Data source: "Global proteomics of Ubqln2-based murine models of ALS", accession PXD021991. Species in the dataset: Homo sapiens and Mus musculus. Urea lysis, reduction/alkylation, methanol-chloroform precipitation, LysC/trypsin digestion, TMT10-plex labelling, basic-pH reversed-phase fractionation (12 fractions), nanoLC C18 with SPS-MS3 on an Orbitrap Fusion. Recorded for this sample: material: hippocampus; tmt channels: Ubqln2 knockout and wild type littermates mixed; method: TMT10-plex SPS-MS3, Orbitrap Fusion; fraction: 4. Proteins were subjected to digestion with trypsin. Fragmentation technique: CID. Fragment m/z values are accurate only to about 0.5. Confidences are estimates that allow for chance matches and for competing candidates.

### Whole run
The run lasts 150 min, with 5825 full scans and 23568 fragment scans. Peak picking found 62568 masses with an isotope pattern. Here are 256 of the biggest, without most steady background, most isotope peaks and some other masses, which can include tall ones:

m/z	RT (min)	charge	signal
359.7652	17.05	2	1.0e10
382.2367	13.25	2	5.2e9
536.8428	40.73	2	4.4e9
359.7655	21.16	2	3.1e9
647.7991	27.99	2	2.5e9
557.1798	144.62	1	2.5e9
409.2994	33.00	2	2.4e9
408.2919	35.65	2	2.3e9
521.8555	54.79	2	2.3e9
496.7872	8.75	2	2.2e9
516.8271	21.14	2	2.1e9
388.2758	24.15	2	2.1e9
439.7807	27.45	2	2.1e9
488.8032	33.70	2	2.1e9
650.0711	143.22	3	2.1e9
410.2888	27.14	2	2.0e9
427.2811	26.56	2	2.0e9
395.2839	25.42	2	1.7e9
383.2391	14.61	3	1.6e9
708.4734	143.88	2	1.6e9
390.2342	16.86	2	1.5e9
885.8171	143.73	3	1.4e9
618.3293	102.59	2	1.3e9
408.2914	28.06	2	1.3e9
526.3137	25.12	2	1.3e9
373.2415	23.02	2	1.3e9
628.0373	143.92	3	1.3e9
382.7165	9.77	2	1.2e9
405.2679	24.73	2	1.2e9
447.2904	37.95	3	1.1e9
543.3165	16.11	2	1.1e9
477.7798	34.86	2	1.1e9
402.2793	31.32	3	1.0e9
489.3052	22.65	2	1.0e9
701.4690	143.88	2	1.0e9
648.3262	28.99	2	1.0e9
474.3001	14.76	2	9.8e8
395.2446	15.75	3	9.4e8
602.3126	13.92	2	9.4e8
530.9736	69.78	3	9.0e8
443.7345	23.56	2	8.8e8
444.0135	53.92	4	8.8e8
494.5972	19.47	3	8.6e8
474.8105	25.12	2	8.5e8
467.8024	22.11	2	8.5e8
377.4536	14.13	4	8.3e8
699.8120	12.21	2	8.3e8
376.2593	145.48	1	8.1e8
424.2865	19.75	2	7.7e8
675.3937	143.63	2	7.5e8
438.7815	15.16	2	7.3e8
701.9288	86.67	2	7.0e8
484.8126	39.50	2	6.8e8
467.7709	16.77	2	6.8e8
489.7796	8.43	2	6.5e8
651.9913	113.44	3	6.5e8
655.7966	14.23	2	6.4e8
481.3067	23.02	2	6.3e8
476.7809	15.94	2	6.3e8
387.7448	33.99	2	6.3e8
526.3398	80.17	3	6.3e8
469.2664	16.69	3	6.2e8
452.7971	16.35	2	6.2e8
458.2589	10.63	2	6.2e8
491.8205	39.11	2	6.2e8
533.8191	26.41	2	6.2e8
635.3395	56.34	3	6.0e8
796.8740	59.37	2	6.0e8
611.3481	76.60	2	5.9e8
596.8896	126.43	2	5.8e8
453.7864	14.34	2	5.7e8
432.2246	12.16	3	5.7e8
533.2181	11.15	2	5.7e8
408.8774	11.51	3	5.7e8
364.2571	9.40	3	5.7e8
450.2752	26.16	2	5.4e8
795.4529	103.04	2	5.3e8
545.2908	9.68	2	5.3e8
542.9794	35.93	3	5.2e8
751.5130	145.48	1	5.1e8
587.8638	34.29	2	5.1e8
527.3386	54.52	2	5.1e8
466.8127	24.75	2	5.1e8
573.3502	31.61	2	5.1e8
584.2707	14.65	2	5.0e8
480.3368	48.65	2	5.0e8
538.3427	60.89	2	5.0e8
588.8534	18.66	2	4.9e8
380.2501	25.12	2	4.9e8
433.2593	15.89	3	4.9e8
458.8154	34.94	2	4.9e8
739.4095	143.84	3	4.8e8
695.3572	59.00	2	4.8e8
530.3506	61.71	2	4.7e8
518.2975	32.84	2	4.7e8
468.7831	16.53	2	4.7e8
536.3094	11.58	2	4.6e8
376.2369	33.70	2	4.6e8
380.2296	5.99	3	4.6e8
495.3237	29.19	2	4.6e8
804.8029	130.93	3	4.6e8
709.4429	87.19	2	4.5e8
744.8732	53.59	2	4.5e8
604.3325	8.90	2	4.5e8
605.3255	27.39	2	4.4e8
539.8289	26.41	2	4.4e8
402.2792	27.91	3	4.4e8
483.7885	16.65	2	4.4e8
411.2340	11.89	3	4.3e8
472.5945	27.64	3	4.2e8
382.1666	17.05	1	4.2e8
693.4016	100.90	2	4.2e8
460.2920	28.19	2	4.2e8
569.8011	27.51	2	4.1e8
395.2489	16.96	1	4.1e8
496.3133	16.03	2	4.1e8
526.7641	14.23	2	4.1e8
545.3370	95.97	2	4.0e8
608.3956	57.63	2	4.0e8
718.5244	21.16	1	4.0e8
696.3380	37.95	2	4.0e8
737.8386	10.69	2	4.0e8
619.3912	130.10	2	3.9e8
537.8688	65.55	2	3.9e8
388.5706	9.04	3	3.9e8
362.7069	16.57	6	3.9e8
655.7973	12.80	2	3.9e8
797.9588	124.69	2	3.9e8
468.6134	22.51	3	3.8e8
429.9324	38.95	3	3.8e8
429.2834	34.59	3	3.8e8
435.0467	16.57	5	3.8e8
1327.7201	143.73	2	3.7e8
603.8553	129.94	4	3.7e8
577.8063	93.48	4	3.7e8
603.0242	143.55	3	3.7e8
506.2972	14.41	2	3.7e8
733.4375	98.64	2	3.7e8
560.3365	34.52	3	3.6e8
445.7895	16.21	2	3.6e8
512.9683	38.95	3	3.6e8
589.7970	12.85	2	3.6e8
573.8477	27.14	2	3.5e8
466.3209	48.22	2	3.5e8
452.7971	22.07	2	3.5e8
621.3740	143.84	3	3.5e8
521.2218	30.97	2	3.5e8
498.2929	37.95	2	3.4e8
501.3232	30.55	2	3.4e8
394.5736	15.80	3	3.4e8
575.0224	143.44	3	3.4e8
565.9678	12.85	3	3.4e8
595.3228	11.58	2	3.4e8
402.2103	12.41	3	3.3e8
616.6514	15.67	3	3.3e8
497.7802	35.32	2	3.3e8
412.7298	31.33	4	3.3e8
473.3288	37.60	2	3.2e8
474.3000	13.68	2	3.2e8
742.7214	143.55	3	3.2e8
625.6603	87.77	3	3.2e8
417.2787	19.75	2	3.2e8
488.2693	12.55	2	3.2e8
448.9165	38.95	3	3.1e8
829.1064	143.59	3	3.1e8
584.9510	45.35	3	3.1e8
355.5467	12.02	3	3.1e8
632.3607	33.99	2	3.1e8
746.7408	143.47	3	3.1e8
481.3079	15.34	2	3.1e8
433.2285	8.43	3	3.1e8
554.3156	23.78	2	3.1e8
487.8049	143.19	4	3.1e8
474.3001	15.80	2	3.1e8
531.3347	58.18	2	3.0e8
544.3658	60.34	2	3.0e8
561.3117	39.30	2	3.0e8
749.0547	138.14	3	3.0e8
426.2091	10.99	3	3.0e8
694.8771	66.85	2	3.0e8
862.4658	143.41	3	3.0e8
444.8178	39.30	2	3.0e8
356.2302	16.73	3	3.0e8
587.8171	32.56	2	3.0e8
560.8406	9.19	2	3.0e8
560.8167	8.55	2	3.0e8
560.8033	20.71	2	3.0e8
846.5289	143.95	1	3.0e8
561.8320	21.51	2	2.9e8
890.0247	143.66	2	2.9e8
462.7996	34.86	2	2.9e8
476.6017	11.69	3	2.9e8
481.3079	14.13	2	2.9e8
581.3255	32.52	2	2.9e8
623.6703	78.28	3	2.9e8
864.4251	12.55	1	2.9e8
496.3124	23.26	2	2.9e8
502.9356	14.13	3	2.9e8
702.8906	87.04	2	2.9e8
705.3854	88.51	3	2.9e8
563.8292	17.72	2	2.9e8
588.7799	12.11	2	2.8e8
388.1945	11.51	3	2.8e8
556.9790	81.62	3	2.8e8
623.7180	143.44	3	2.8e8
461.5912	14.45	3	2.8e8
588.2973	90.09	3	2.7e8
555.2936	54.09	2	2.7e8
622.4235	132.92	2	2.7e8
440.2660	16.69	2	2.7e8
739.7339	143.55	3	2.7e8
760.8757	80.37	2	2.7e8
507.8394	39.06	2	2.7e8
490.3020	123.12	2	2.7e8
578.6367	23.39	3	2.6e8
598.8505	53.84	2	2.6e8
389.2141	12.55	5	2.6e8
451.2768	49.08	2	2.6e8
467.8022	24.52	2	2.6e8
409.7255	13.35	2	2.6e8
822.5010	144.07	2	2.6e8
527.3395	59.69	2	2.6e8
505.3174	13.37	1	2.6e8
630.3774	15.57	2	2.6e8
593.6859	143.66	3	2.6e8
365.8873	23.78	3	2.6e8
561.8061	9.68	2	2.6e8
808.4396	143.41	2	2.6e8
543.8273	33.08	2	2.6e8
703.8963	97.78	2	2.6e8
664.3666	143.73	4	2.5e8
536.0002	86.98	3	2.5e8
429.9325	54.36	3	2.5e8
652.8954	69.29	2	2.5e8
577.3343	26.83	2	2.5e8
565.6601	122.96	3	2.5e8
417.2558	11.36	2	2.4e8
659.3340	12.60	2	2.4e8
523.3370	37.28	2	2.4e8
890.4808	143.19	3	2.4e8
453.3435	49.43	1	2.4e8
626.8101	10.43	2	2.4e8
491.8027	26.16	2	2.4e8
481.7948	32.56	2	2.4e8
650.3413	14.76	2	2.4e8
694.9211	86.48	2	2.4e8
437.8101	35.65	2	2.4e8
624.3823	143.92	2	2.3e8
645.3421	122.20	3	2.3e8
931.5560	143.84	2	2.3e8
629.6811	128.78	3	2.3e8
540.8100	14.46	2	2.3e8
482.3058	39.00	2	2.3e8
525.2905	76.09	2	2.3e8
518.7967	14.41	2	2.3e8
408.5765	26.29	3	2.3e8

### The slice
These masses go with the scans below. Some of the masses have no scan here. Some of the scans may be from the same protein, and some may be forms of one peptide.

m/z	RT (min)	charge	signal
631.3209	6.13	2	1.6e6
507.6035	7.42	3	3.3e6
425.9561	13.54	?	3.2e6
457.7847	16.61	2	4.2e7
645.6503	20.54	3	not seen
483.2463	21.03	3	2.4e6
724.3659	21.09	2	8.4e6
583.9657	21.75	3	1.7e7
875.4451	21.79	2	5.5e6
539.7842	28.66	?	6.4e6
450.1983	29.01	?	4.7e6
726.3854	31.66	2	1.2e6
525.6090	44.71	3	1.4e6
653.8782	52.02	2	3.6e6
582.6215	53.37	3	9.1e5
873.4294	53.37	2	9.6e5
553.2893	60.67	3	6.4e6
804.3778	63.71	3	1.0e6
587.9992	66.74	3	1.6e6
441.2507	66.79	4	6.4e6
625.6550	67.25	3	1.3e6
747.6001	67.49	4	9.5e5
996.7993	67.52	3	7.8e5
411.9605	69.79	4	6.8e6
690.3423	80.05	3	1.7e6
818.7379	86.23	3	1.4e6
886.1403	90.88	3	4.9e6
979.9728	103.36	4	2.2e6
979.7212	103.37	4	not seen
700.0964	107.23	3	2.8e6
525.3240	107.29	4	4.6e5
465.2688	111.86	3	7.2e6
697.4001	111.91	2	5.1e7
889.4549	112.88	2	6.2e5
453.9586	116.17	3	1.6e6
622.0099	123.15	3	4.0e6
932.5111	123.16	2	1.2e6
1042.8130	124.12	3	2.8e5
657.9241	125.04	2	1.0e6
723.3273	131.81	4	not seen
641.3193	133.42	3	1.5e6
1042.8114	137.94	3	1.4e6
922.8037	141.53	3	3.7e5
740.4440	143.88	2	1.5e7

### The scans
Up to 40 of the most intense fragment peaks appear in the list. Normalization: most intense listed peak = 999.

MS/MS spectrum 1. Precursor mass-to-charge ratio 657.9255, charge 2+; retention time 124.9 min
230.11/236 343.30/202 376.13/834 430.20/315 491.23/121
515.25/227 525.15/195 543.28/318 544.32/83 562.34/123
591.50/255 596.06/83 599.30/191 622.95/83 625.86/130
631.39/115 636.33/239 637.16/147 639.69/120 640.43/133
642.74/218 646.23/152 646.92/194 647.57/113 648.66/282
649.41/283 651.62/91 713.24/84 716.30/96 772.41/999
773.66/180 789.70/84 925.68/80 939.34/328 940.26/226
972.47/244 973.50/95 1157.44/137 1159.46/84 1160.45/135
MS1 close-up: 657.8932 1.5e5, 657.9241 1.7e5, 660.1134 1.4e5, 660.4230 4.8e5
Candidate: [+229.1629]-ISIPLADK[+229.1629]
How sure: 99%
From: Biorientation of chromosomes in cell division protein 1-like 1 (Bod1l, E9Q6J5)
Peaks accounted for:
343.30: b1
376.13: y1
430.20: b2
491.23: y2
515.25: a3
525.15: b3-H2O
543.28: b3
544.32: b3 13C
562.34: y3
640.43: b4
648.66: prec-H2O++
772.41: y5
939.34: b7
940.26: b7 13C
972.47: y7
973.50: y7 13C

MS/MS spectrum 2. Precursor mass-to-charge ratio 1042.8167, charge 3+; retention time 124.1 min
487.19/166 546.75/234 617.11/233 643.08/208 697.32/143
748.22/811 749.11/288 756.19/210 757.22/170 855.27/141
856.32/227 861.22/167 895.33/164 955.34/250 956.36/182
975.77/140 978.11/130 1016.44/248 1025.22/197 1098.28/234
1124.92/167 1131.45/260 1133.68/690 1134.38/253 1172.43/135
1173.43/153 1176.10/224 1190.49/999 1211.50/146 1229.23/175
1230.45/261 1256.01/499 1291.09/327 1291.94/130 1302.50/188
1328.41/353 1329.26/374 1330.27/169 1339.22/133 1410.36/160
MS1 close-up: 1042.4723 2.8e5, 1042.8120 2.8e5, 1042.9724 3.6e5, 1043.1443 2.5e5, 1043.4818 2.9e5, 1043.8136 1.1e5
Candidate: [+229.1629]-QEPLGSDSEGVN[+0.9840]C[+57.0215]LAYDEAIMAQQDR
How sure: 55%
Competing matches: [+229.1629]-QEPLGSDSEGVNC[+57.0215]LAYDEAIMAQQDR with an M+1 precursor (confidence 30%)
Deamidation and a 13C precursor both add about 1 Da.
From: Ubiquitin thioesterase OTUB1 (Otub1, Q7TQI3)
Peaks accounted for, assuming the first:
487.19: b2
617.11: y5
697.32: b4
748.22: y6
749.11: y6 13C
861.22: y7
975.77: b16++
978.11: y17++
1098.28: b18++
1133.68: b19++
1134.38: y20-H2O++
1172.43: b9
1190.49: b20++
1211.50: b10-H2O
1229.23: b10
1256.01: b21++
1291.09: b22++
1328.41: b11
1339.22: y11
1410.36: y12

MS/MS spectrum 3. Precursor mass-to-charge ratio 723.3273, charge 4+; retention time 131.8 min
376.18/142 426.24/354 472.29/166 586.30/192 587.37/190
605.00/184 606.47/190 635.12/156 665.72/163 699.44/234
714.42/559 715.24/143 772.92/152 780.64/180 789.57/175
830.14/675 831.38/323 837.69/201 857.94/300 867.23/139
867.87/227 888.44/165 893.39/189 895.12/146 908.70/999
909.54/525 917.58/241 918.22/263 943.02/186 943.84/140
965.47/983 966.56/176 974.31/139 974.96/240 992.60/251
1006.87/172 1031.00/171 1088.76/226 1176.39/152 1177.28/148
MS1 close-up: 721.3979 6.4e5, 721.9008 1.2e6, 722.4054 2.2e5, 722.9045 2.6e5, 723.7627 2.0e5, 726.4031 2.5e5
Candidate: [+229.1629]-MEDEEELAHQYETIIDEC[+57.0215]GHGR
How sure: 99%
From: Synaptic vesicle glycoprotein 2B (Sv2b, Q8BG39)
Peaks accounted for:
426.24: y4
472.29: y8++ or b2-H2O
586.30: y5
789.57: y13++
830.14: y7
857.94: y14++
867.87: b12++
893.39: y15++
918.22: b13++
965.47: b14-H2O++
974.31: b6-H2O or b14++
1031.00: b15++
1088.76: b16++
1176.39: b8

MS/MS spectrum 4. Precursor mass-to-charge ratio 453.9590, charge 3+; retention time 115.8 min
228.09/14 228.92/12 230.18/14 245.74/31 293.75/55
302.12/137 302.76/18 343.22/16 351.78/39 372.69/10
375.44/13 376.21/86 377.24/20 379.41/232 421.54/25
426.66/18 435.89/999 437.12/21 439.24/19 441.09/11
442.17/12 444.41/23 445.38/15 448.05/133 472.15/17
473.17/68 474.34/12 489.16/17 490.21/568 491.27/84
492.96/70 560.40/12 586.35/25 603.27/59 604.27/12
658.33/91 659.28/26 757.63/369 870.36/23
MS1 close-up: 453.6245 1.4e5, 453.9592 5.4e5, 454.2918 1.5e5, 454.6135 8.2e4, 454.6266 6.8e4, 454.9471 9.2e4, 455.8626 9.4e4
Candidate: [+229.1629]-SVLEVINK[+229.1629]
How sure: 60%
Competing matches: [+229.1629]-SVIEVINK[+229.1629] (confidence 35%)
These differ only by I and L, which have the same mass.
From: Inactive phospholipase C-like protein 1 (Plcl1, Q3USB7)
Peaks accounted for, assuming the first:
245.74: y2++
302.12: y3++
351.78: y4++
376.21: y1
377.24: y1 13C
379.41: b5++
435.89: b6++
448.05: prec-H2O+++
490.21: y2
491.27: y2 13C
492.96: b7++
586.35: y3-NH3
603.27: y3
604.27: y3 13C
658.33: b4
659.28: b4 13C
870.36: b6

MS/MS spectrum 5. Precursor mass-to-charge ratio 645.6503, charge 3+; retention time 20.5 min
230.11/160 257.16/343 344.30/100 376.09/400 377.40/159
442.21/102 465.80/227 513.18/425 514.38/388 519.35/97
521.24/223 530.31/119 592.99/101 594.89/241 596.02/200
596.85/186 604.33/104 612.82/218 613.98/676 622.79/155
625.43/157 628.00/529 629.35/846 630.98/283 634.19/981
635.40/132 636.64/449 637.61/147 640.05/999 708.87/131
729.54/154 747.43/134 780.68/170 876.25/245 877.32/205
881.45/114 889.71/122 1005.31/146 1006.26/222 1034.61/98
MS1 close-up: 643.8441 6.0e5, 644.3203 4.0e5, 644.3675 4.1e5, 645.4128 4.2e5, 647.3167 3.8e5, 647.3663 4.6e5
Candidate: [+229.1629]-SSDDLEENSSEHK[+229.1629]
How sure: 99%
From: Calmin (Clmn, Q8C5W0)
Peaks accounted for:
257.16: y2++
376.09: y1 or a2
465.80: y6++
513.18: y2
521.24: y7-H2O++
530.31: y7++
594.89: y8++ or b9-H2O++
634.19: b4
708.87: y10++
747.43: b5
780.68: b12++
876.25: b6
1005.31: b7

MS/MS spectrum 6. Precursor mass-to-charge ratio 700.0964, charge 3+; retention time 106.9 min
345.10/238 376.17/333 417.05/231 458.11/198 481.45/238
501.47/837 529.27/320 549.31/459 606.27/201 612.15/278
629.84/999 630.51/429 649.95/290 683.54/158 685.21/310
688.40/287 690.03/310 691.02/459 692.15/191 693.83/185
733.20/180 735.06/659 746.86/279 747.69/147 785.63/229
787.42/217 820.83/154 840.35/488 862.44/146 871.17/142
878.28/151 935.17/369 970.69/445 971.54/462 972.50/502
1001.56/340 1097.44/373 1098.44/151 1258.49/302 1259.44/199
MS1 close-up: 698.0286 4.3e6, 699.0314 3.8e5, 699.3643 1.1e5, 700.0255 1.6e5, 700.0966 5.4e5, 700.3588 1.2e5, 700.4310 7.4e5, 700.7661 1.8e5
Candidate: [+229.1629]-DIATPIPAEEVK[+229.1629]K[+229.1629]
How sure: 99%
From: Calcium-dependent secretion activator 2 (Cadps2, Q8BYR5)
Peaks accounted for:
345.10: b1
376.17: y1
417.05: y3++
458.11: b2
481.45: y4++
529.27: b3
612.15: b4-H2O
629.84: y7++
683.54: b11++
733.20: y2
735.06: y9++
785.63: y10++
820.83: y11++
840.35: b6
862.44: b12++
1258.49: y7
1259.44: y7 13C

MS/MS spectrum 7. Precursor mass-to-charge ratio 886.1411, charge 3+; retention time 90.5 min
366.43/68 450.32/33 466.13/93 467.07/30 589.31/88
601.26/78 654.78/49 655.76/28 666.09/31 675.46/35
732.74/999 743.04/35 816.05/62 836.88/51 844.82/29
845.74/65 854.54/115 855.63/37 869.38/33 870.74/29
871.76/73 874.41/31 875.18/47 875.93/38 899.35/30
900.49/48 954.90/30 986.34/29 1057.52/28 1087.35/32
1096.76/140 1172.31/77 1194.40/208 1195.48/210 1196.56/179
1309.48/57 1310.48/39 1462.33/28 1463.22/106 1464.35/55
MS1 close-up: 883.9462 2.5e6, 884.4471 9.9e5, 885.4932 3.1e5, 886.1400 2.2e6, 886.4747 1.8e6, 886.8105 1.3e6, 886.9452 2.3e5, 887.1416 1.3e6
Candidate: [+229.1629]-ISPSGPGGSGPAPGPGPASPAPPAPPPR
How sure: 90%
From: SH3 and multiple ankyrin repeat domains protein 3 (Shank3, Q4ACU6)
Peaks accounted for:
450.32: y9++
466.13: y4
467.07: y4 13C
654.78: y14++
816.05: y18++
854.54: a8
899.35: y9
986.34: y10
1057.52: y11
1194.40: b12

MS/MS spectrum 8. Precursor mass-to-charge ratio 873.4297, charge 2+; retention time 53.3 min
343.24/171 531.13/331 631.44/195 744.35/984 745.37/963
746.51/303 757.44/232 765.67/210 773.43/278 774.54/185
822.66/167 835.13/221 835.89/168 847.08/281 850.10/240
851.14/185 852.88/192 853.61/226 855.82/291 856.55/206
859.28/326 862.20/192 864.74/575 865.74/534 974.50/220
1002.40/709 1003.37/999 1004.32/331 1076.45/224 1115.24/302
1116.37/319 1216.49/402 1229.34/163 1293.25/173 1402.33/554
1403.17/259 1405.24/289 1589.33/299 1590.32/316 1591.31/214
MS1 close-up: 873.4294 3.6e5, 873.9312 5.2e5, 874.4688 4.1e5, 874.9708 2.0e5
Candidate: [+229.1629]-DGELENDISGPSAGR
How sure: 90%
From: SH3 and multiple ankyrin repeat domains protein 3 (Shank3, Q4ACU6)
Peaks accounted for:
531.13: b3
631.44: y7
744.35: y8
773.43: b5
859.28: y9
864.74: prec-H2O++
1002.40: b7
1115.24: b8

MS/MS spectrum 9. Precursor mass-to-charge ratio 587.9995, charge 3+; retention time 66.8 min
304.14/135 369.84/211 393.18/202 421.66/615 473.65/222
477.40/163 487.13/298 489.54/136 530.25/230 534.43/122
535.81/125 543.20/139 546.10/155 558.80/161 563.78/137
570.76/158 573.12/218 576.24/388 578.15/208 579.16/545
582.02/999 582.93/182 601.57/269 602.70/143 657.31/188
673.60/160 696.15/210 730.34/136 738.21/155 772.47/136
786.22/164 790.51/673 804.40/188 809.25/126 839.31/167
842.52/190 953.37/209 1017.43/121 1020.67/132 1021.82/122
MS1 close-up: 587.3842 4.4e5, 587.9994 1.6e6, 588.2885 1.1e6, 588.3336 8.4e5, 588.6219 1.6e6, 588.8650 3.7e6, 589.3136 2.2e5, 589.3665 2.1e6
Candidate: [+229.1629]-HSELINTHAELLR
How sure: 98%
From: Huntingtin-interacting protein 1-related protein (Hip1r, Q9JKY5)
Peaks accounted for:
369.84: y6++
477.40: y8++
530.25: y4
582.02: prec-H2O+++
696.15: b4
738.21: y6
809.25: b5
839.31: y7
953.37: y8

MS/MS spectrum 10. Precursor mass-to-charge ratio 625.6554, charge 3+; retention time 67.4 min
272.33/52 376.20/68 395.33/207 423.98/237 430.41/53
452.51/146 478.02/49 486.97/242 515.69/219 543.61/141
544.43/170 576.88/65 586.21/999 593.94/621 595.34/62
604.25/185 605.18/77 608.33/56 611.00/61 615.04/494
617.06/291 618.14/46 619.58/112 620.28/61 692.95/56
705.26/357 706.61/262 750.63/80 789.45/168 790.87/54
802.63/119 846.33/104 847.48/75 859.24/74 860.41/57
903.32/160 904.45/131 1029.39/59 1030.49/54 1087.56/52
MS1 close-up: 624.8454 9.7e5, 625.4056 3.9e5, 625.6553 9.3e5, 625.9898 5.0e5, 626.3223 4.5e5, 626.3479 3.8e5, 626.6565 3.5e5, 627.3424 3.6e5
Candidate: [+229.1629]-SSSLTPGLGGPDSM[+15.9949]APR
How sure: 99%
From: Protein shisa-7 (Shisa7, Q8C3Q5)
Peaks accounted for:
376.20: a2
395.33: y7++
423.98: y8++
452.51: y9++
486.97: b8++
515.69: b9++
543.61: b10++
586.21: y12++ or b4-H2O
604.25: b4
605.18: b4 13C
619.58: prec-H2O+++
692.95: y14++
705.26: b5
789.45: y7
802.63: b15++
846.33: y8
859.24: b7
903.32: y9
1029.39: b9

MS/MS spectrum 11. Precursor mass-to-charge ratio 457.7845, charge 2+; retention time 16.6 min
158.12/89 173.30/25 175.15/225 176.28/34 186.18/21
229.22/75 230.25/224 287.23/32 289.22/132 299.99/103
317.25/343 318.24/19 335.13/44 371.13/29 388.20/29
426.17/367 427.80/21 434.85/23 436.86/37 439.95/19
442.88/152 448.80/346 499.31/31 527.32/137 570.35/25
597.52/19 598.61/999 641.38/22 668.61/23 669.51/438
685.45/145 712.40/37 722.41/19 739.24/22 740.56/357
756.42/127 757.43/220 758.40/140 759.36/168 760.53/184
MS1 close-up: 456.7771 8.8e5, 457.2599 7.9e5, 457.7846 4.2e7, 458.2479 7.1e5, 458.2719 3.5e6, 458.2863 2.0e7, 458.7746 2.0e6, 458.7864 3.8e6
Candidate: [+229.1629]-SPIAAAR
How sure: 90%
Competing matches: [+229.1629]-SPLAAAR (confidence 5%)
These differ only by I and L, which have the same mass.
From: SH3 and multiple ankyrin repeat domains protein 3 (Shank3, Q4ACU6) (or a close relative)
Peaks accounted for, assuming the first:
158.12: y1-NH3
175.15: y1
229.22: y2-NH3
289.22: a1
299.99: y6++
317.25: y3 or b1
388.20: y4
448.80: prec-H2O++
499.31: a3
527.32: b3
570.35: a4
598.61: y6 or b4
669.51: b5
740.56: b6

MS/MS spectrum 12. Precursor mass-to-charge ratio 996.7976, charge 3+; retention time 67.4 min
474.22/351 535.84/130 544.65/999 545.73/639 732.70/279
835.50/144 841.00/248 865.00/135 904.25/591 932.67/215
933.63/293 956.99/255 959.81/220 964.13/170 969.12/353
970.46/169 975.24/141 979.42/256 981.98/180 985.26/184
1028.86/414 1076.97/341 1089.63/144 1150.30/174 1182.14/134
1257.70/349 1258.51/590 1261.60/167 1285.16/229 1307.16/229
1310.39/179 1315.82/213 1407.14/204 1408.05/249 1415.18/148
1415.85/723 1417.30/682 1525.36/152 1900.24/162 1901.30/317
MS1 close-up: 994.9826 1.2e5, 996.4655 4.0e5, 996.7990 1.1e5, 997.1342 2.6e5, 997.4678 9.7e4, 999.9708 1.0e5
Candidate: [+229.1629]-EDSQFSEEGASEC[+57.0215]VDRPPC[+57.0215]TTK[+229.1629] with an M+1 precursor
How sure: 45%
From: Endosome/lysosome-associated apoptosis and autophagy regulator family member 2 (Elapor2, Q3UZV7), if the peptide is right
Peaks accounted for:
474.22: b2
835.50: y5
904.25: y14++
932.67: y6
1028.86: b16++
1076.97: b17++ or y17++
1150.30: y18++
1257.70: y20++

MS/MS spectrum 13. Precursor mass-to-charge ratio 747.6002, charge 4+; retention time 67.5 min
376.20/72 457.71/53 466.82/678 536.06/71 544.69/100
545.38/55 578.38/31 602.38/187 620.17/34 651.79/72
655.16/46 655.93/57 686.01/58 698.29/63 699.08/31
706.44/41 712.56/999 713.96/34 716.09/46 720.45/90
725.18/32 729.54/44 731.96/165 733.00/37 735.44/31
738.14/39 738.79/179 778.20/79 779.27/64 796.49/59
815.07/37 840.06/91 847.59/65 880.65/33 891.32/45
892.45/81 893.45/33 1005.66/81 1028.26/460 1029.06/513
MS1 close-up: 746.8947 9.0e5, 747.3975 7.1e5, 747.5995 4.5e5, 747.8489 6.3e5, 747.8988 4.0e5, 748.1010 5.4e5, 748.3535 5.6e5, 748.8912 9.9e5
Candidate: [+229.1629]-EDSQFSEEGASEC[+57.0215]VDRPPC[+57.0215]TTK[+229.1629]
How sure: 90%
From: Endosome/lysosome-associated apoptosis and autophagy regulator family member 2 (Elapor2, Q3UZV7)
Peaks accounted for:
376.20: y1
466.82: y6++
544.69: y7++
578.38: y3
602.38: y8++
720.45: y4-H2O
731.96: y10++
796.49: y11++
840.06: y12++
1028.26: b16++

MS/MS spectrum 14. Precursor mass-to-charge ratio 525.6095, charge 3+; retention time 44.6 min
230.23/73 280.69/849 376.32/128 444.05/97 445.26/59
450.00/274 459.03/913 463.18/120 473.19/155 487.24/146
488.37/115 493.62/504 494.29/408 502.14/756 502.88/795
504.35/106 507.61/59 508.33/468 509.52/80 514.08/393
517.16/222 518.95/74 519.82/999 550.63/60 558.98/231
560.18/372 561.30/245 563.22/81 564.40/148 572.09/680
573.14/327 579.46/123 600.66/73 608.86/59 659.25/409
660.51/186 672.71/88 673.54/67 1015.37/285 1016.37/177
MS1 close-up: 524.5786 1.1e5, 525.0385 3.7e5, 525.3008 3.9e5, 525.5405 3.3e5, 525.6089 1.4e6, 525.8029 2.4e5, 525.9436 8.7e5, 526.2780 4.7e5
Candidate: TEEVLSPDGSPSK[+229.1629]
How sure: 99%
From: Gamma-adducin (Add3, Q9QYB5)
Peaks accounted for:
230.23: b4++
280.69: y3++
376.32: y1
459.03: b4 or y7++
463.18: y2
502.14: y8++
508.33: b10++
519.82: prec-H2O+++
558.98: y9++
560.18: y3
572.09: b5
573.14: b5 13C
600.66: b12++
659.25: b6
672.71: y11++
1015.37: b10
1016.37: b10 13C

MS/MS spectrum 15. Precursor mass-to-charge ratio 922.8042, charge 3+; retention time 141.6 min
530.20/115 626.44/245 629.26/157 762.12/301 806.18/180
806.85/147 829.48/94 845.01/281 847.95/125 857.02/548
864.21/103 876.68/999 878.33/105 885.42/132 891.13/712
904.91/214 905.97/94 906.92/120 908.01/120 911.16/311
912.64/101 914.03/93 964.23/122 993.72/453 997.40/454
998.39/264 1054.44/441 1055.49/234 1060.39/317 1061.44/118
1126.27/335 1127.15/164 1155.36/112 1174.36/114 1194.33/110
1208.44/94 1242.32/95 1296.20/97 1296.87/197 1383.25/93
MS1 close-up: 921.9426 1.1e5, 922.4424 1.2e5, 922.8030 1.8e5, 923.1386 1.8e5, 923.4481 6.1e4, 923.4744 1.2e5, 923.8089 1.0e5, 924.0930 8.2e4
Candidate: [+229.1629]-TNQLEDTYGMSAATGPATVVQNLR
How sure: 90%
From: Inter-alpha-trypsin inhibitor heavy chain H5 (Itih5, Q8BJD1)
Peaks accounted for:
530.20: y4
629.26: y5
762.12: b12-H2O++
806.18: b13++
829.48: y7
847.95: b14-H2O++
857.02: b14++
876.68: b15-H2O++
885.42: b15++
997.40: y9
998.39: y9 13C
1054.44: y10
1055.49: y10 13C
1060.39: b19-H2O++
1155.36: y11
1194.33: b8
1296.87: b23++

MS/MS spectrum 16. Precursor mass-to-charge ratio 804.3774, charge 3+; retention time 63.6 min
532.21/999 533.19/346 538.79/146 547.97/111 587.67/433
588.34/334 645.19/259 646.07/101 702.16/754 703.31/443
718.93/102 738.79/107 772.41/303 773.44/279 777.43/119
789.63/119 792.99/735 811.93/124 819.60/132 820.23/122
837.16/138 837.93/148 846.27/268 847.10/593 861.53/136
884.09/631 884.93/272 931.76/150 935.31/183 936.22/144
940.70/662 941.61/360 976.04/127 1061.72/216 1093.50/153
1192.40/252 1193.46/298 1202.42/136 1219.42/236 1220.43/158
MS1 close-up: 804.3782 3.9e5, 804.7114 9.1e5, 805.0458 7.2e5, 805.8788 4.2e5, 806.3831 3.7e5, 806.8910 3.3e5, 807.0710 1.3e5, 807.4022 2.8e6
Candidate: [+229.1629]-AVYDEQGTVDEDSAGLNQDR
How sure: 90%
From: DnaJ homolog subfamily C member 9 (Dnajc9, Q91WN1)
Peaks accounted for:
532.21: y4
533.19: y4 13C
645.19: y5
646.07: y5 13C
702.16: y6
703.31: y6 13C
718.93: b11++
738.79: y14++
820.23: b13++
846.27: b14-H2O++
884.09: b15++
935.31: b6
940.70: b16++
1061.72: b18++
1093.50: b8
1192.40: b9
1202.42: y11-NH3
1219.42: y11
1220.43: y11 13C

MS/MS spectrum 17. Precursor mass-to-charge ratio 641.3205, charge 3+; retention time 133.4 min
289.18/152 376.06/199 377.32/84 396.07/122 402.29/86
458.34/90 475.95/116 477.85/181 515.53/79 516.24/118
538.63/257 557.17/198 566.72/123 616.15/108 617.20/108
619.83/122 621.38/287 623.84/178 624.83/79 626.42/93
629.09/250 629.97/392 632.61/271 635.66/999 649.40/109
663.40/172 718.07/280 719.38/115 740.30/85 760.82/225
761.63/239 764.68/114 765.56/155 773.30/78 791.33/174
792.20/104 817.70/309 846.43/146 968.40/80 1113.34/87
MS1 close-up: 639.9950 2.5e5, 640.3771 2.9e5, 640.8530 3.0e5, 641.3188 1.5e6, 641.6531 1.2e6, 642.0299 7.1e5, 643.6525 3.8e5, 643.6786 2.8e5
Candidate: [+229.1629]-GTSNMAYGTFNFLGGR
How sure: 90%
From: Netrin receptor UNC5A (Unc5a, Q8K1S4)
Peaks accounted for:
289.18: y3
402.29: y4
475.95: y9-H2O++
557.17: b9++ or y10-H2O++
566.72: y10++
621.38: b10-H2O++
629.97: b10++
635.66: prec-H2O+++
663.40: y6
760.82: b12++
773.30: b6-H2O
791.33: b6
792.20: b6 13C
817.70: b13++
968.40: y9

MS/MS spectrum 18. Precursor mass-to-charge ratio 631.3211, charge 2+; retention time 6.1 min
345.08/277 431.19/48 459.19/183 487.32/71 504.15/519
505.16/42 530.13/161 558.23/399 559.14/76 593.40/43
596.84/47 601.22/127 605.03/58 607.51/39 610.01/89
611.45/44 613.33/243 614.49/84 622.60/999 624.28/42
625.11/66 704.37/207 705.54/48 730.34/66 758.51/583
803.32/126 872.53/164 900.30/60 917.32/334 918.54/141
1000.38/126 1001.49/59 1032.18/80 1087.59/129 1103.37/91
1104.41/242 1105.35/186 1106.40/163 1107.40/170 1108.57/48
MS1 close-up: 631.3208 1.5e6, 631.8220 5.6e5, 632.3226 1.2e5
Candidate: [+229.1629]-N[+0.9840]NVAENQSR
How sure: 95%
From: Peptidyl-prolyl cis-trans isomerase FKBP4 (Fkbp4, P30416)
Peaks accounted for:
345.08: b1
431.19: a2
459.19: b2
504.15: y4
505.16: y4 13C
530.13: a3
558.23: b3
559.14: b3 13C
622.60: prec-H2O++
704.37: y6
705.54: y6 13C
730.34: a5
758.51: b5
803.32: y7
900.30: y8-NH3
917.32: y8
1000.38: b7
1001.49: b7 13C
1087.59: b8

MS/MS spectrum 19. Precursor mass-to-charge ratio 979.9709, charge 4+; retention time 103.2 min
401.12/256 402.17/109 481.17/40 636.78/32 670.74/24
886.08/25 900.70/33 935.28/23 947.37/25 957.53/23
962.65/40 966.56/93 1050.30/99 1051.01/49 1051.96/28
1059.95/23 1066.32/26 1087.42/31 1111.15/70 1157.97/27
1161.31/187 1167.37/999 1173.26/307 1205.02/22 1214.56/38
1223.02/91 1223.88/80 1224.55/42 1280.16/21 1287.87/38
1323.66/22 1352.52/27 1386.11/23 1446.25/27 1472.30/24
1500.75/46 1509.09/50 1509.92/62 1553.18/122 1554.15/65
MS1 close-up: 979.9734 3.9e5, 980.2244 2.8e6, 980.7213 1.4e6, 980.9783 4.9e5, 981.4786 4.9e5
Candidate: [+229.1629]-QQGLDDAEQGSLSDDAASVSQIQ[+0.9840]SQTQSPQSVPER
How sure: 5%
Competing matches: [+229.1629]-QQGLDDAEQ[+0.9840]GSLSDDAASVSQIQSQTQSPQSVPER (confidence 5%); [+229.1629]-QQGLDDAEQGSLSDDAASVSQIQSQ[+0.9840]TQSPQSVPER (confidence 5%); [+229.1629]-QQGLDDAEQGSLSDDAASVSQIQSQTQSPQ[+0.9840]SVPER (confidence 5%)
The doubt is over which residue is modified.
From: Gamma-adducin (Add3, Q9QYB5), if the peptide is right
Peaks accounted for, assuming the first:
401.12: y3
957.53: b7
1050.30: b19-H2O++
1223.02: b22++
1280.16: y24++
1287.87: b23++
1323.66: y25++
1386.11: b25-H2O++
1500.75: b27-H2O++
1509.92: b27++
1553.18: b28++

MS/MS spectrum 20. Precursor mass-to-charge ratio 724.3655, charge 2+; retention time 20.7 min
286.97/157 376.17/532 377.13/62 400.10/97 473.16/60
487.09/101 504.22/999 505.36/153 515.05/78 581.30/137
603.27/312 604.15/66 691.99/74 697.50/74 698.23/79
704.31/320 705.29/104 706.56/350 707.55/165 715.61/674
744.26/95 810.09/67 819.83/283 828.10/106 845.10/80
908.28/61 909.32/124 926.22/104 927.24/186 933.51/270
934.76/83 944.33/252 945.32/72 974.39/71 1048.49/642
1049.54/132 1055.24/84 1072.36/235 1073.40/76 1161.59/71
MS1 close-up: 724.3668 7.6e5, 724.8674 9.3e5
Candidate: NGDIDNDTVQK[+229.1629]
How sure: 99%
From: ATP-dependent 6-phosphofructokinase, platelet type (Pfkp, Q9WUA3)
Peaks accounted for:
286.97: b3
376.17: y1
377.13: y1 13C
400.10: b4
504.22: y2
505.36: y2 13C
515.05: b5
581.30: y8++
603.27: y3
604.15: y3 13C
704.31: y4
705.29: y4 13C
715.61: prec-H2O++
744.26: b7
845.10: b8
926.22: b9-H2O
927.24: b9-NH3
933.51: y6
944.33: b9
945.32: b9 13C
1048.49: y7
1049.54: y7 13C
1072.36: b10
1073.40: b10 13C
1161.59: y8

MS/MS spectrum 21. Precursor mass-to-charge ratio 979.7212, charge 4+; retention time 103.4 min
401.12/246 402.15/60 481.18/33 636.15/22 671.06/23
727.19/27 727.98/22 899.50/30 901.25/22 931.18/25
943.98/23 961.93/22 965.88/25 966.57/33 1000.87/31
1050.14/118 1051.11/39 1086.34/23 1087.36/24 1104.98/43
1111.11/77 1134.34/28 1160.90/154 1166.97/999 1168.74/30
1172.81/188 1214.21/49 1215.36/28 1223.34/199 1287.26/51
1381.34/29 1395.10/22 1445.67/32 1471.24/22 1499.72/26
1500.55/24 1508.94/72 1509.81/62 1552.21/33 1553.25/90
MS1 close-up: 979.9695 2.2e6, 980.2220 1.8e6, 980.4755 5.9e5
Candidate: [+229.1629]-QQGLDDAEQGSLSDDAASVSQIQSQTQSPQSVPER
How sure: 60%
From: Gamma-adducin (Add3, Q9QYB5), if the peptide is right
Peaks accounted for:
401.12: y3
402.15: y3 13C
899.50: y8
965.88: b17++
1050.14: b19-H2O++
1086.34: b8
1166.97: b21++
1223.34: y23++ or b22++
1287.26: b23++
1471.24: y28-H2O++

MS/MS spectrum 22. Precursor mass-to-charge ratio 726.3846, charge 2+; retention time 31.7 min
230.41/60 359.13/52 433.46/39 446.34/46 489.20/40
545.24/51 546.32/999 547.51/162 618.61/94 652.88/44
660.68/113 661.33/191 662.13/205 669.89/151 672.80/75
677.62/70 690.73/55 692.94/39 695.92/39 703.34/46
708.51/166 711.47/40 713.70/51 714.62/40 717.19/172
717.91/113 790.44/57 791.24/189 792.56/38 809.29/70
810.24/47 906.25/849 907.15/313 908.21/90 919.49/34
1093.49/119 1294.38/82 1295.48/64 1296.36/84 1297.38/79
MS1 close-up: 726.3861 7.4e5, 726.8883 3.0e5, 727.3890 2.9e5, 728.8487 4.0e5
Candidate: [+229.1629]-ESSEEN[+0.9840]GK[+229.1629]L
How sure: 99%
From: Inactive phospholipase C-like protein 1 (Plcl1, Q3USB7)
Peaks accounted for:
359.13: b1
446.34: b2
489.20: y2
546.32: y3
547.51: y3 13C
660.68: b8++
661.33: y4
662.13: b4
717.19: prec-H2O++
790.44: y5
791.24: b5
906.25: b6
907.15: b6 13C
919.49: y6
1093.49: y8

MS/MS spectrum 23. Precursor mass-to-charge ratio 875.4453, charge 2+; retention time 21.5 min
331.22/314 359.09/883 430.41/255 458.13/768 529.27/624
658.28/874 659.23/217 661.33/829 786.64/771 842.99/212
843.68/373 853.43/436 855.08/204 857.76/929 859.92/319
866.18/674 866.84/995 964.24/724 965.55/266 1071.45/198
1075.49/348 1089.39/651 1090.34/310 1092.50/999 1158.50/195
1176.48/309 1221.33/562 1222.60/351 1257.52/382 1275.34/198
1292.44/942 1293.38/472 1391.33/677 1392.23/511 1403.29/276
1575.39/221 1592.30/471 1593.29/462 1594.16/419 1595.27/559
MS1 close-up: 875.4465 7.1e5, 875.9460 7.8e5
Candidate: [+229.1629]-EVAEQSSESVQTAR
How sure: 99%
From: Epsin-2 (Epn2, Q8CHU3)
Peaks accounted for:
331.22: a1
359.09: b1
430.41: a2 or y8-H2O++
458.13: b2
529.27: b3
658.28: b4
659.23: b4 13C
661.33: y6
855.08: b6-H2O
866.18: prec-H2O++
964.24: y9
1071.45: b8-H2O
1089.39: b8
1090.34: b8 13C
1092.50: y10
1158.50: b9-H2O
1176.48: b9
1221.33: y11
1257.52: b10-H2O
1275.34: b10 or y12-NH3
1292.44: y12
1293.38: y12 13C
1391.33: y13
1392.23: y13 13C
1403.29: b11
1575.39: b13

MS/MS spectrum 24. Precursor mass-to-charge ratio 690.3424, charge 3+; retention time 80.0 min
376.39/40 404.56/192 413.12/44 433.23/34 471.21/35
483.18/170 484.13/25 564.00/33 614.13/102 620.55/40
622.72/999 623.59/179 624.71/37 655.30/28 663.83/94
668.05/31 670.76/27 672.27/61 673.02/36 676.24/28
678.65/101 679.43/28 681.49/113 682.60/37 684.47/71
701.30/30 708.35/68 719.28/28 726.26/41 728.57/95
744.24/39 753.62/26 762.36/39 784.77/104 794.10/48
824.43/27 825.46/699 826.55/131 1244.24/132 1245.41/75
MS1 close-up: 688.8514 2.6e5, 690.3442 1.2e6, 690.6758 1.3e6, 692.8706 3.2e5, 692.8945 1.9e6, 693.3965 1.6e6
Candidate: [+229.1629]-IQPGTVPGC[+57.0215]NN[+0.9840]SMPGGPR
How sure: 50%
Competing matches: [+229.1629]-IQPGTVPGC[+57.0215]N[+0.9840]NSMPGGPR (confidence 35%)
The doubt is over which residue is modified.
From: Phospholipid phosphatase-related protein type 4 (Plppr4, Q7TME0)
Peaks accounted for, assuming the first:
471.21: b2
483.18: y5
484.13: y5 13C
614.13: y6
622.72: y12++
672.27: y13++
701.30: y7
708.35: b5-H2O
719.28: b12-H2O++
726.26: b5
728.57: b12++
784.77: b13-H2O++
825.46: b6
826.55: b6 13C
1244.24: y12
1245.41: y12 13C

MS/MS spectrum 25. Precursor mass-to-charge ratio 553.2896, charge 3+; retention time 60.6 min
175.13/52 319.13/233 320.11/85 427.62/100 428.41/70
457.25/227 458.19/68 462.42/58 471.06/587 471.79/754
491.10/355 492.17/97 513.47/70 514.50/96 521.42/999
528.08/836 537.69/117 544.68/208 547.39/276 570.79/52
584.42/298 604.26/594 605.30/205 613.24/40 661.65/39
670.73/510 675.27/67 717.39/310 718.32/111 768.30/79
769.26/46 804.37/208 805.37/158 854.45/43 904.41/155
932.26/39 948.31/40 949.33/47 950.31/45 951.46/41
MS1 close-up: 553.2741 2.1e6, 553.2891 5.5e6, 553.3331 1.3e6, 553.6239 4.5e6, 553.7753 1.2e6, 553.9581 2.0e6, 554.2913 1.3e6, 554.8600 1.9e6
Candidate: [+229.1629]-VMSQEHLLGDGSR
How sure: 99%
From: Protein shisa-7 (Shisa7, Q8C3Q5)
Peaks accounted for:
175.13: y1
319.13: y3
427.62: y8++
462.42: b6-H2O++
471.06: b6++
491.10: y5
528.08: b7++
584.42: b8++
604.26: y6
605.30: y6 13C
670.73: b10++
675.27: b4
717.39: y7
718.32: y7 13C
804.37: b5
854.45: y8

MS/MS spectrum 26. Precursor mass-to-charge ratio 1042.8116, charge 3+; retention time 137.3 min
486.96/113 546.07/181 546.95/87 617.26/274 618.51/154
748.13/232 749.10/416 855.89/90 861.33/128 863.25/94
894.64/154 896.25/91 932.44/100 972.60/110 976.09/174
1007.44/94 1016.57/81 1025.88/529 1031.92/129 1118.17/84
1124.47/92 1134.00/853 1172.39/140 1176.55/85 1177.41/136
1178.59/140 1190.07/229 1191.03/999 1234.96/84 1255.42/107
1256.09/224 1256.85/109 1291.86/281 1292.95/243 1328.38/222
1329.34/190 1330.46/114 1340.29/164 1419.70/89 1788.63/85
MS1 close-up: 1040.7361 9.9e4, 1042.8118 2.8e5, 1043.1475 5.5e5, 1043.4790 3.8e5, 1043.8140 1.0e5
Candidate: [+229.1629]-QEPLGSDSEGVN[+0.9840]C[+57.0215]LAYDEAIMAQQDR
How sure: 35%
From: Ubiquitin thioesterase OTUB1 (Otub1, Q7TQI3), if the peptide is right
Peaks accounted for:
486.96: b2
546.07: y4
546.95: y4 13C
617.26: y5
748.13: y6
861.33: y7
894.64: b15++
932.44: y8
976.09: b16++
1124.47: b19-H2O++
1134.00: b19++
1172.39: b9
1176.55: y10
1190.07: b20++
1255.42: b21++
1328.38: b11
1329.34: b11 13C

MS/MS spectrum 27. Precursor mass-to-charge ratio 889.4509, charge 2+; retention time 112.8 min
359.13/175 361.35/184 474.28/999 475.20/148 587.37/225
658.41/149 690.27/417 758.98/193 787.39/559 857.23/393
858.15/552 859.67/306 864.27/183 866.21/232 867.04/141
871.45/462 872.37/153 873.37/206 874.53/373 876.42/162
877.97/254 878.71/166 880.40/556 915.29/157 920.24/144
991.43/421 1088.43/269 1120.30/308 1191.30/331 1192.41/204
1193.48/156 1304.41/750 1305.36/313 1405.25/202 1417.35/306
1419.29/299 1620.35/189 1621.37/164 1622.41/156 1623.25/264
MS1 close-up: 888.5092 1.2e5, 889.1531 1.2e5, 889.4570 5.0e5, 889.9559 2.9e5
Candidate: [+229.1629]-EDLAEATESLESVR
How sure: 99%
From: Calcium uniporter regulatory subunit MCUb, mitochondrial (Mcub, Q810S1)
Peaks accounted for:
359.13: b1
361.35: y3
474.28: b2
475.20: b2 13C
587.37: b3 or y11-H2O++
658.41: b4
690.27: y6
787.39: b5
858.15: b6
880.40: prec-H2O++
920.24: y8
991.43: y9
1088.43: b8
1120.30: y10
1191.30: y11
1192.41: y11 13C
1304.41: y12
1305.36: y12 13C
1417.35: b11
1419.29: y13

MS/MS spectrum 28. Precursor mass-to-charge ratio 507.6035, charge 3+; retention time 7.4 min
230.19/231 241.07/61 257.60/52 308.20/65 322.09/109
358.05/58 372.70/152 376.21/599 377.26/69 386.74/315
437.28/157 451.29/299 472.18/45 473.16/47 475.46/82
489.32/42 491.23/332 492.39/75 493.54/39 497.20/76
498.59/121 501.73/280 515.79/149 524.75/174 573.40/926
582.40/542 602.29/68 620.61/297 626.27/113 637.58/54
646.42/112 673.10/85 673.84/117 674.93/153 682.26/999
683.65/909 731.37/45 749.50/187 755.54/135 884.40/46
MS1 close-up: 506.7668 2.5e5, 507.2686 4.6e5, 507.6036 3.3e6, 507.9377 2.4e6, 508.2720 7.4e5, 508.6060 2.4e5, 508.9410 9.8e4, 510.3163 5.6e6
Candidate: [+229.1629]-QREEEEDK[+229.1629]
How sure: 99%
From: MICAL-like protein 1 (Micall1, Q8BGT6)
Peaks accounted for:
257.60: b2++
322.09: b3++
376.21: y1
377.26: y1 13C
386.74: b4++
451.29: b5++
473.16: y2-H2O
491.23: y2
492.39: y2 13C
497.20: b2-NH3
501.73: prec-H2O+++
515.79: b6++
573.40: b7++
582.40: y7++
602.29: y3-H2O
626.27: b3-NH3
731.37: y4-H2O
749.50: y4
884.40: b5-NH3

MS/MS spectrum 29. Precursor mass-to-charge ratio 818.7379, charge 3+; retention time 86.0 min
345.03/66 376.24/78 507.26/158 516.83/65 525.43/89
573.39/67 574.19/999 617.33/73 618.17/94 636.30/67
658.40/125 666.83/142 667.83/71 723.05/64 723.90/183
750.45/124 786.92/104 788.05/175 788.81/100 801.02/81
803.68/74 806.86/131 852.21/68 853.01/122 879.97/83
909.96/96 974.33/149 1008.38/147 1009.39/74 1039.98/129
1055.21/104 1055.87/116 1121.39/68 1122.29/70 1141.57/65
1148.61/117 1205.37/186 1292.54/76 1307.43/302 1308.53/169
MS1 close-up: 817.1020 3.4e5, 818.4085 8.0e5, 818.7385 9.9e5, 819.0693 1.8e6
Candidate: no reliable match

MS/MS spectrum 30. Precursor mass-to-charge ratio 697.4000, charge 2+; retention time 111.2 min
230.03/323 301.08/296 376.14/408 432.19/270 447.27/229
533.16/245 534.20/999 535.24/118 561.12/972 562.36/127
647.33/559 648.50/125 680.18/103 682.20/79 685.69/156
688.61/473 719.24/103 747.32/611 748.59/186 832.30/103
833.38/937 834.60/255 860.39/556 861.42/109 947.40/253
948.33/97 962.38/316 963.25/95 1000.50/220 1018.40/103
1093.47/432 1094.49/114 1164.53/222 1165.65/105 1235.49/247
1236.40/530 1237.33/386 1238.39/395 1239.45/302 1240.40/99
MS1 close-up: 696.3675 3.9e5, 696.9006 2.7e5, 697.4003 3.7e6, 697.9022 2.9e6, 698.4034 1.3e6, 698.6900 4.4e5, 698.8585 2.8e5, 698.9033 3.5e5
Candidate: [+229.1629]-AMEWISAK[+229.1629]
How sure: 99%
From: ATP-dependent 6-phosphofructokinase, platelet type (Pfkp, Q9WUA3)
Peaks accounted for:
301.08: b1
376.14: y1
432.19: b2
447.27: y2
533.16: a3
534.20: y3
535.24: y3 13C
561.12: b3
647.33: y4
648.50: y4 13C
688.61: prec-H2O++
719.24: a4
747.32: b4
832.30: a5
833.38: y5
860.39: b5
861.42: b5 13C
947.40: b6
948.33: b6 13C
962.38: y6
963.25: y6 13C
1018.40: b7
1093.47: y7
1094.49: y7 13C

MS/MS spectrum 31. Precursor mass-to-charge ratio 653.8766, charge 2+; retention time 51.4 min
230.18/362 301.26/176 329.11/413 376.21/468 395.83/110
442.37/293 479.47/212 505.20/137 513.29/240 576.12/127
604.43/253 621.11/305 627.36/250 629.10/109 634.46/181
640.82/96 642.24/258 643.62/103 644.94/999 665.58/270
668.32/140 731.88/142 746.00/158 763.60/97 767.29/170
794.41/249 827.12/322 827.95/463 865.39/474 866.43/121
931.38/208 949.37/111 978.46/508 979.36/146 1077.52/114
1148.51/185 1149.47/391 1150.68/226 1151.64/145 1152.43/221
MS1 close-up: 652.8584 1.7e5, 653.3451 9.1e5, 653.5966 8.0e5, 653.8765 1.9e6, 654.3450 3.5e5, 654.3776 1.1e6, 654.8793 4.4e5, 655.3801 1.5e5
Candidate: [+229.1629]-VLAEC[+57.0215]EK[+229.1629]
How sure: 99%
From: Dystonin (Dst, Q91ZU6)
Peaks accounted for:
301.26: a1
329.11: b1
376.21: y1
442.37: b2
505.20: y2
513.29: b3
642.24: b4
644.94: prec-H2O++
794.41: y4
865.39: y5
866.43: y5 13C
931.38: b6
978.46: y6
979.36: y6 13C

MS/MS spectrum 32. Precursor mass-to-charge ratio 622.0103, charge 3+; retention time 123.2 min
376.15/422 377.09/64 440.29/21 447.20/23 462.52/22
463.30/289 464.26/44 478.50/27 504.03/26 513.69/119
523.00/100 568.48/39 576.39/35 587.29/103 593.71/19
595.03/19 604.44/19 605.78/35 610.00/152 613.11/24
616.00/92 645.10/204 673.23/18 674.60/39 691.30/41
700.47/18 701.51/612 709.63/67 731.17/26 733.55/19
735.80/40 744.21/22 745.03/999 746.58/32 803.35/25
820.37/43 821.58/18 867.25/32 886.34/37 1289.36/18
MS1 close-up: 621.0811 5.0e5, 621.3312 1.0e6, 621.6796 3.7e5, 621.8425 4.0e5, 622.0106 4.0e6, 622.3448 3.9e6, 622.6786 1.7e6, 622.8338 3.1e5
Candidate: [+229.1629]-MVSPIESAEDLSK[+229.1629]
How sure: 99%
From: Glutamate receptor 2 (Gria2, P23819)
Peaks accounted for:
376.15: y1
377.09: y1 13C
463.30: y2
464.26: y2 13C
513.69: b8-H2O++
523.00: b8++
576.39: y3
587.29: b9++
616.00: prec-H2O+++
645.10: b10++
691.30: y4
701.51: b11++
735.80: b12-H2O++
745.03: b12++
803.35: y5-NH3
820.37: y5
886.34: b6

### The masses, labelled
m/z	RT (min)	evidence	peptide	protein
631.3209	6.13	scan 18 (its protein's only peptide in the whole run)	[+229.1629]-N[+0.9840]NVAENQSR	Fkbp4 (rests on one peptide)
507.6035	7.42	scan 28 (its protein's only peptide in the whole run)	[+229.1629]-QREEEEDK[+229.1629]	Micall1 (rests on one peptide)
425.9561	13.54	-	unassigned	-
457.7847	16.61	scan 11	[+229.1629]-SPIAAAR	Shank3 (or a close relative)
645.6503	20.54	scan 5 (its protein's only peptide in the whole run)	[+229.1629]-SSDDLEENSSEHK[+229.1629]	Clmn (rests on one peptide)
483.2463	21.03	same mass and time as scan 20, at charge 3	NGDIDNDTVQK[+229.1629]	Pfkp
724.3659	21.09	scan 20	NGDIDNDTVQK[+229.1629]	Pfkp
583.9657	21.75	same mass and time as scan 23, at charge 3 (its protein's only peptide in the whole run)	[+229.1629]-EVAEQSSESVQTAR	Epn2 (rests on one peptide)
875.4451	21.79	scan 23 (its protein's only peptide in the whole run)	[+229.1629]-EVAEQSSESVQTAR	Epn2 (rests on one peptide)
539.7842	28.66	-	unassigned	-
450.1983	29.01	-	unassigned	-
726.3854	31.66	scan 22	[+229.1629]-ESSEEN[+0.9840]GK[+229.1629]L	Plcl1
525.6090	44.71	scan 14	TEEVLSPDGSPSK[+229.1629]	Add3
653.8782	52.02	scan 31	[+229.1629]-VLAEC[+57.0215]EK[+229.1629]	Dst
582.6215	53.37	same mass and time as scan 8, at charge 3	[+229.1629]-DGELENDISGPSAGR	Shank3
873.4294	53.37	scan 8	[+229.1629]-DGELENDISGPSAGR	Shank3
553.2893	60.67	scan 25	[+229.1629]-VMSQEHLLGDGSR	Shisa7
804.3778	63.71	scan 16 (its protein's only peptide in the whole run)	[+229.1629]-AVYDEQGTVDEDSAGLNQDR	Dnajc9 (rests on one peptide)
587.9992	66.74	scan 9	[+229.1629]-HSELINTHAELLR	Hip1r
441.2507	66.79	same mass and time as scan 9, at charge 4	[+229.1629]-HSELINTHAELLR	Hip1r
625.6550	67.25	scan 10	[+229.1629]-SSSLTPGLGGPDSM[+15.9949]APR	Shisa7
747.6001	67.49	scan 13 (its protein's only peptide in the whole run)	[+229.1629]-EDSQFSEEGASEC[+57.0215]VDRPPC[+57.0215]TTK[+229.1629]	Elapor2 (rests on one peptide)
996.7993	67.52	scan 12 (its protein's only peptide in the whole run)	[+229.1629]-EDSQFSEEGASEC[+57.0215]VDRPPC[+57.0215]TTK[+229.1629] with an M+1 precursor (only a guess)	Elapor2, if the peptide is right (rests on one peptide)
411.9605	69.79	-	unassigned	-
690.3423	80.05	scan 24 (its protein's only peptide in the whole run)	[+229.1629]-IQPGTVPGC[+57.0215]NN[+0.9840]SMPGGPR (site uncertain)	Plppr4 (rests on one peptide)
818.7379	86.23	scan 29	unassigned	-
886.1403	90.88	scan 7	[+229.1629]-ISPSGPGGSGPAPGPGPASPAPPAPPPR	Shank3
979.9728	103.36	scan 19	[+229.1629]-QQGLDDAEQGSLSDDAASVSQIQ[+0.9840]SQTQSPQSVPER (only a guess)	Add3, if the peptide is right
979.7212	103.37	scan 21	[+229.1629]-QQGLDDAEQGSLSDDAASVSQIQSQTQSPQSVPER (uncertain)	Add3, if the peptide is right
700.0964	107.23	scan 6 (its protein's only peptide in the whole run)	[+229.1629]-DIATPIPAEEVK[+229.1629]K[+229.1629]	Cadps2 (rests on one peptide)
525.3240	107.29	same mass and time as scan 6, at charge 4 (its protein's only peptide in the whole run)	[+229.1629]-DIATPIPAEEVK[+229.1629]K[+229.1629]	Cadps2 (rests on one peptide)
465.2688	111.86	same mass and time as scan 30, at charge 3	[+229.1629]-AMEWISAK[+229.1629]	Pfkp
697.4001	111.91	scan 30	[+229.1629]-AMEWISAK[+229.1629]	Pfkp
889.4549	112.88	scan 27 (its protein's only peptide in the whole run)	[+229.1629]-EDLAEATESLESVR	Mcub (rests on one peptide)
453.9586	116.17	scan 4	[+229.1629]-SVLEVINK[+229.1629] (I or L uncertain)	Plcl1
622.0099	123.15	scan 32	[+229.1629]-MVSPIESAEDLSK[+229.1629]	Gria2
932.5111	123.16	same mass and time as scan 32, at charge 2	[+229.1629]-MVSPIESAEDLSK[+229.1629]	Gria2
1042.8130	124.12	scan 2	[+229.1629]-QEPLGSDSEGVN[+0.9840]C[+57.0215]LAYDEAIMAQQDR (uncertain)	Otub1
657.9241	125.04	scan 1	[+229.1629]-ISIPLADK[+229.1629]	Bod1l
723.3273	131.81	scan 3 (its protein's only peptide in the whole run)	[+229.1629]-MEDEEELAHQYETIIDEC[+57.0215]GHGR	Sv2b (rests on one peptide)
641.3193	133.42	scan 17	[+229.1629]-GTSNMAYGTFNFLGGR	Unc5a
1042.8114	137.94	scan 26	[+229.1629]-QEPLGSDSEGVN[+0.9840]C[+57.0215]LAYDEAIMAQQDR (only a guess)	Otub1, if the peptide is right
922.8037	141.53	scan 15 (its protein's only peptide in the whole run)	[+229.1629]-TNQLEDTYGMSAATGPATVVQNLR	Itih5 (rests on one peptide)
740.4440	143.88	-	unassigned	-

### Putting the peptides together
- Scans 4 and 22: 2 peptides of Inactive phospholipase C-like protein 1 (Plcl1, Q3USB7). These scans cover residues 471-478 and 1088-1096 of its 1096 residues.
- Scans 7, 8 and 11: 3 peptides of SH3 and multiple ankyrin repeat domains protein 3 (Shank3, Q4ACU6). These scans cover residues 413-427, 433-460 and 1529-1535 of its 1730 residues. 1 of the peptides could also come from a close relative.
- Scans 10 and 25: 2 peptides of Protein shisa-7 (Shisa7, Q8C3Q5). These scans cover residues 248-264 and 403-415 of its 558 residues.
- Scans 20 and 30: 2 peptides of ATP-dependent 6-phosphofructokinase, platelet type (Pfkp, Q9WUA3). These scans cover residues 150-160 and 692-699 of its 784 residues.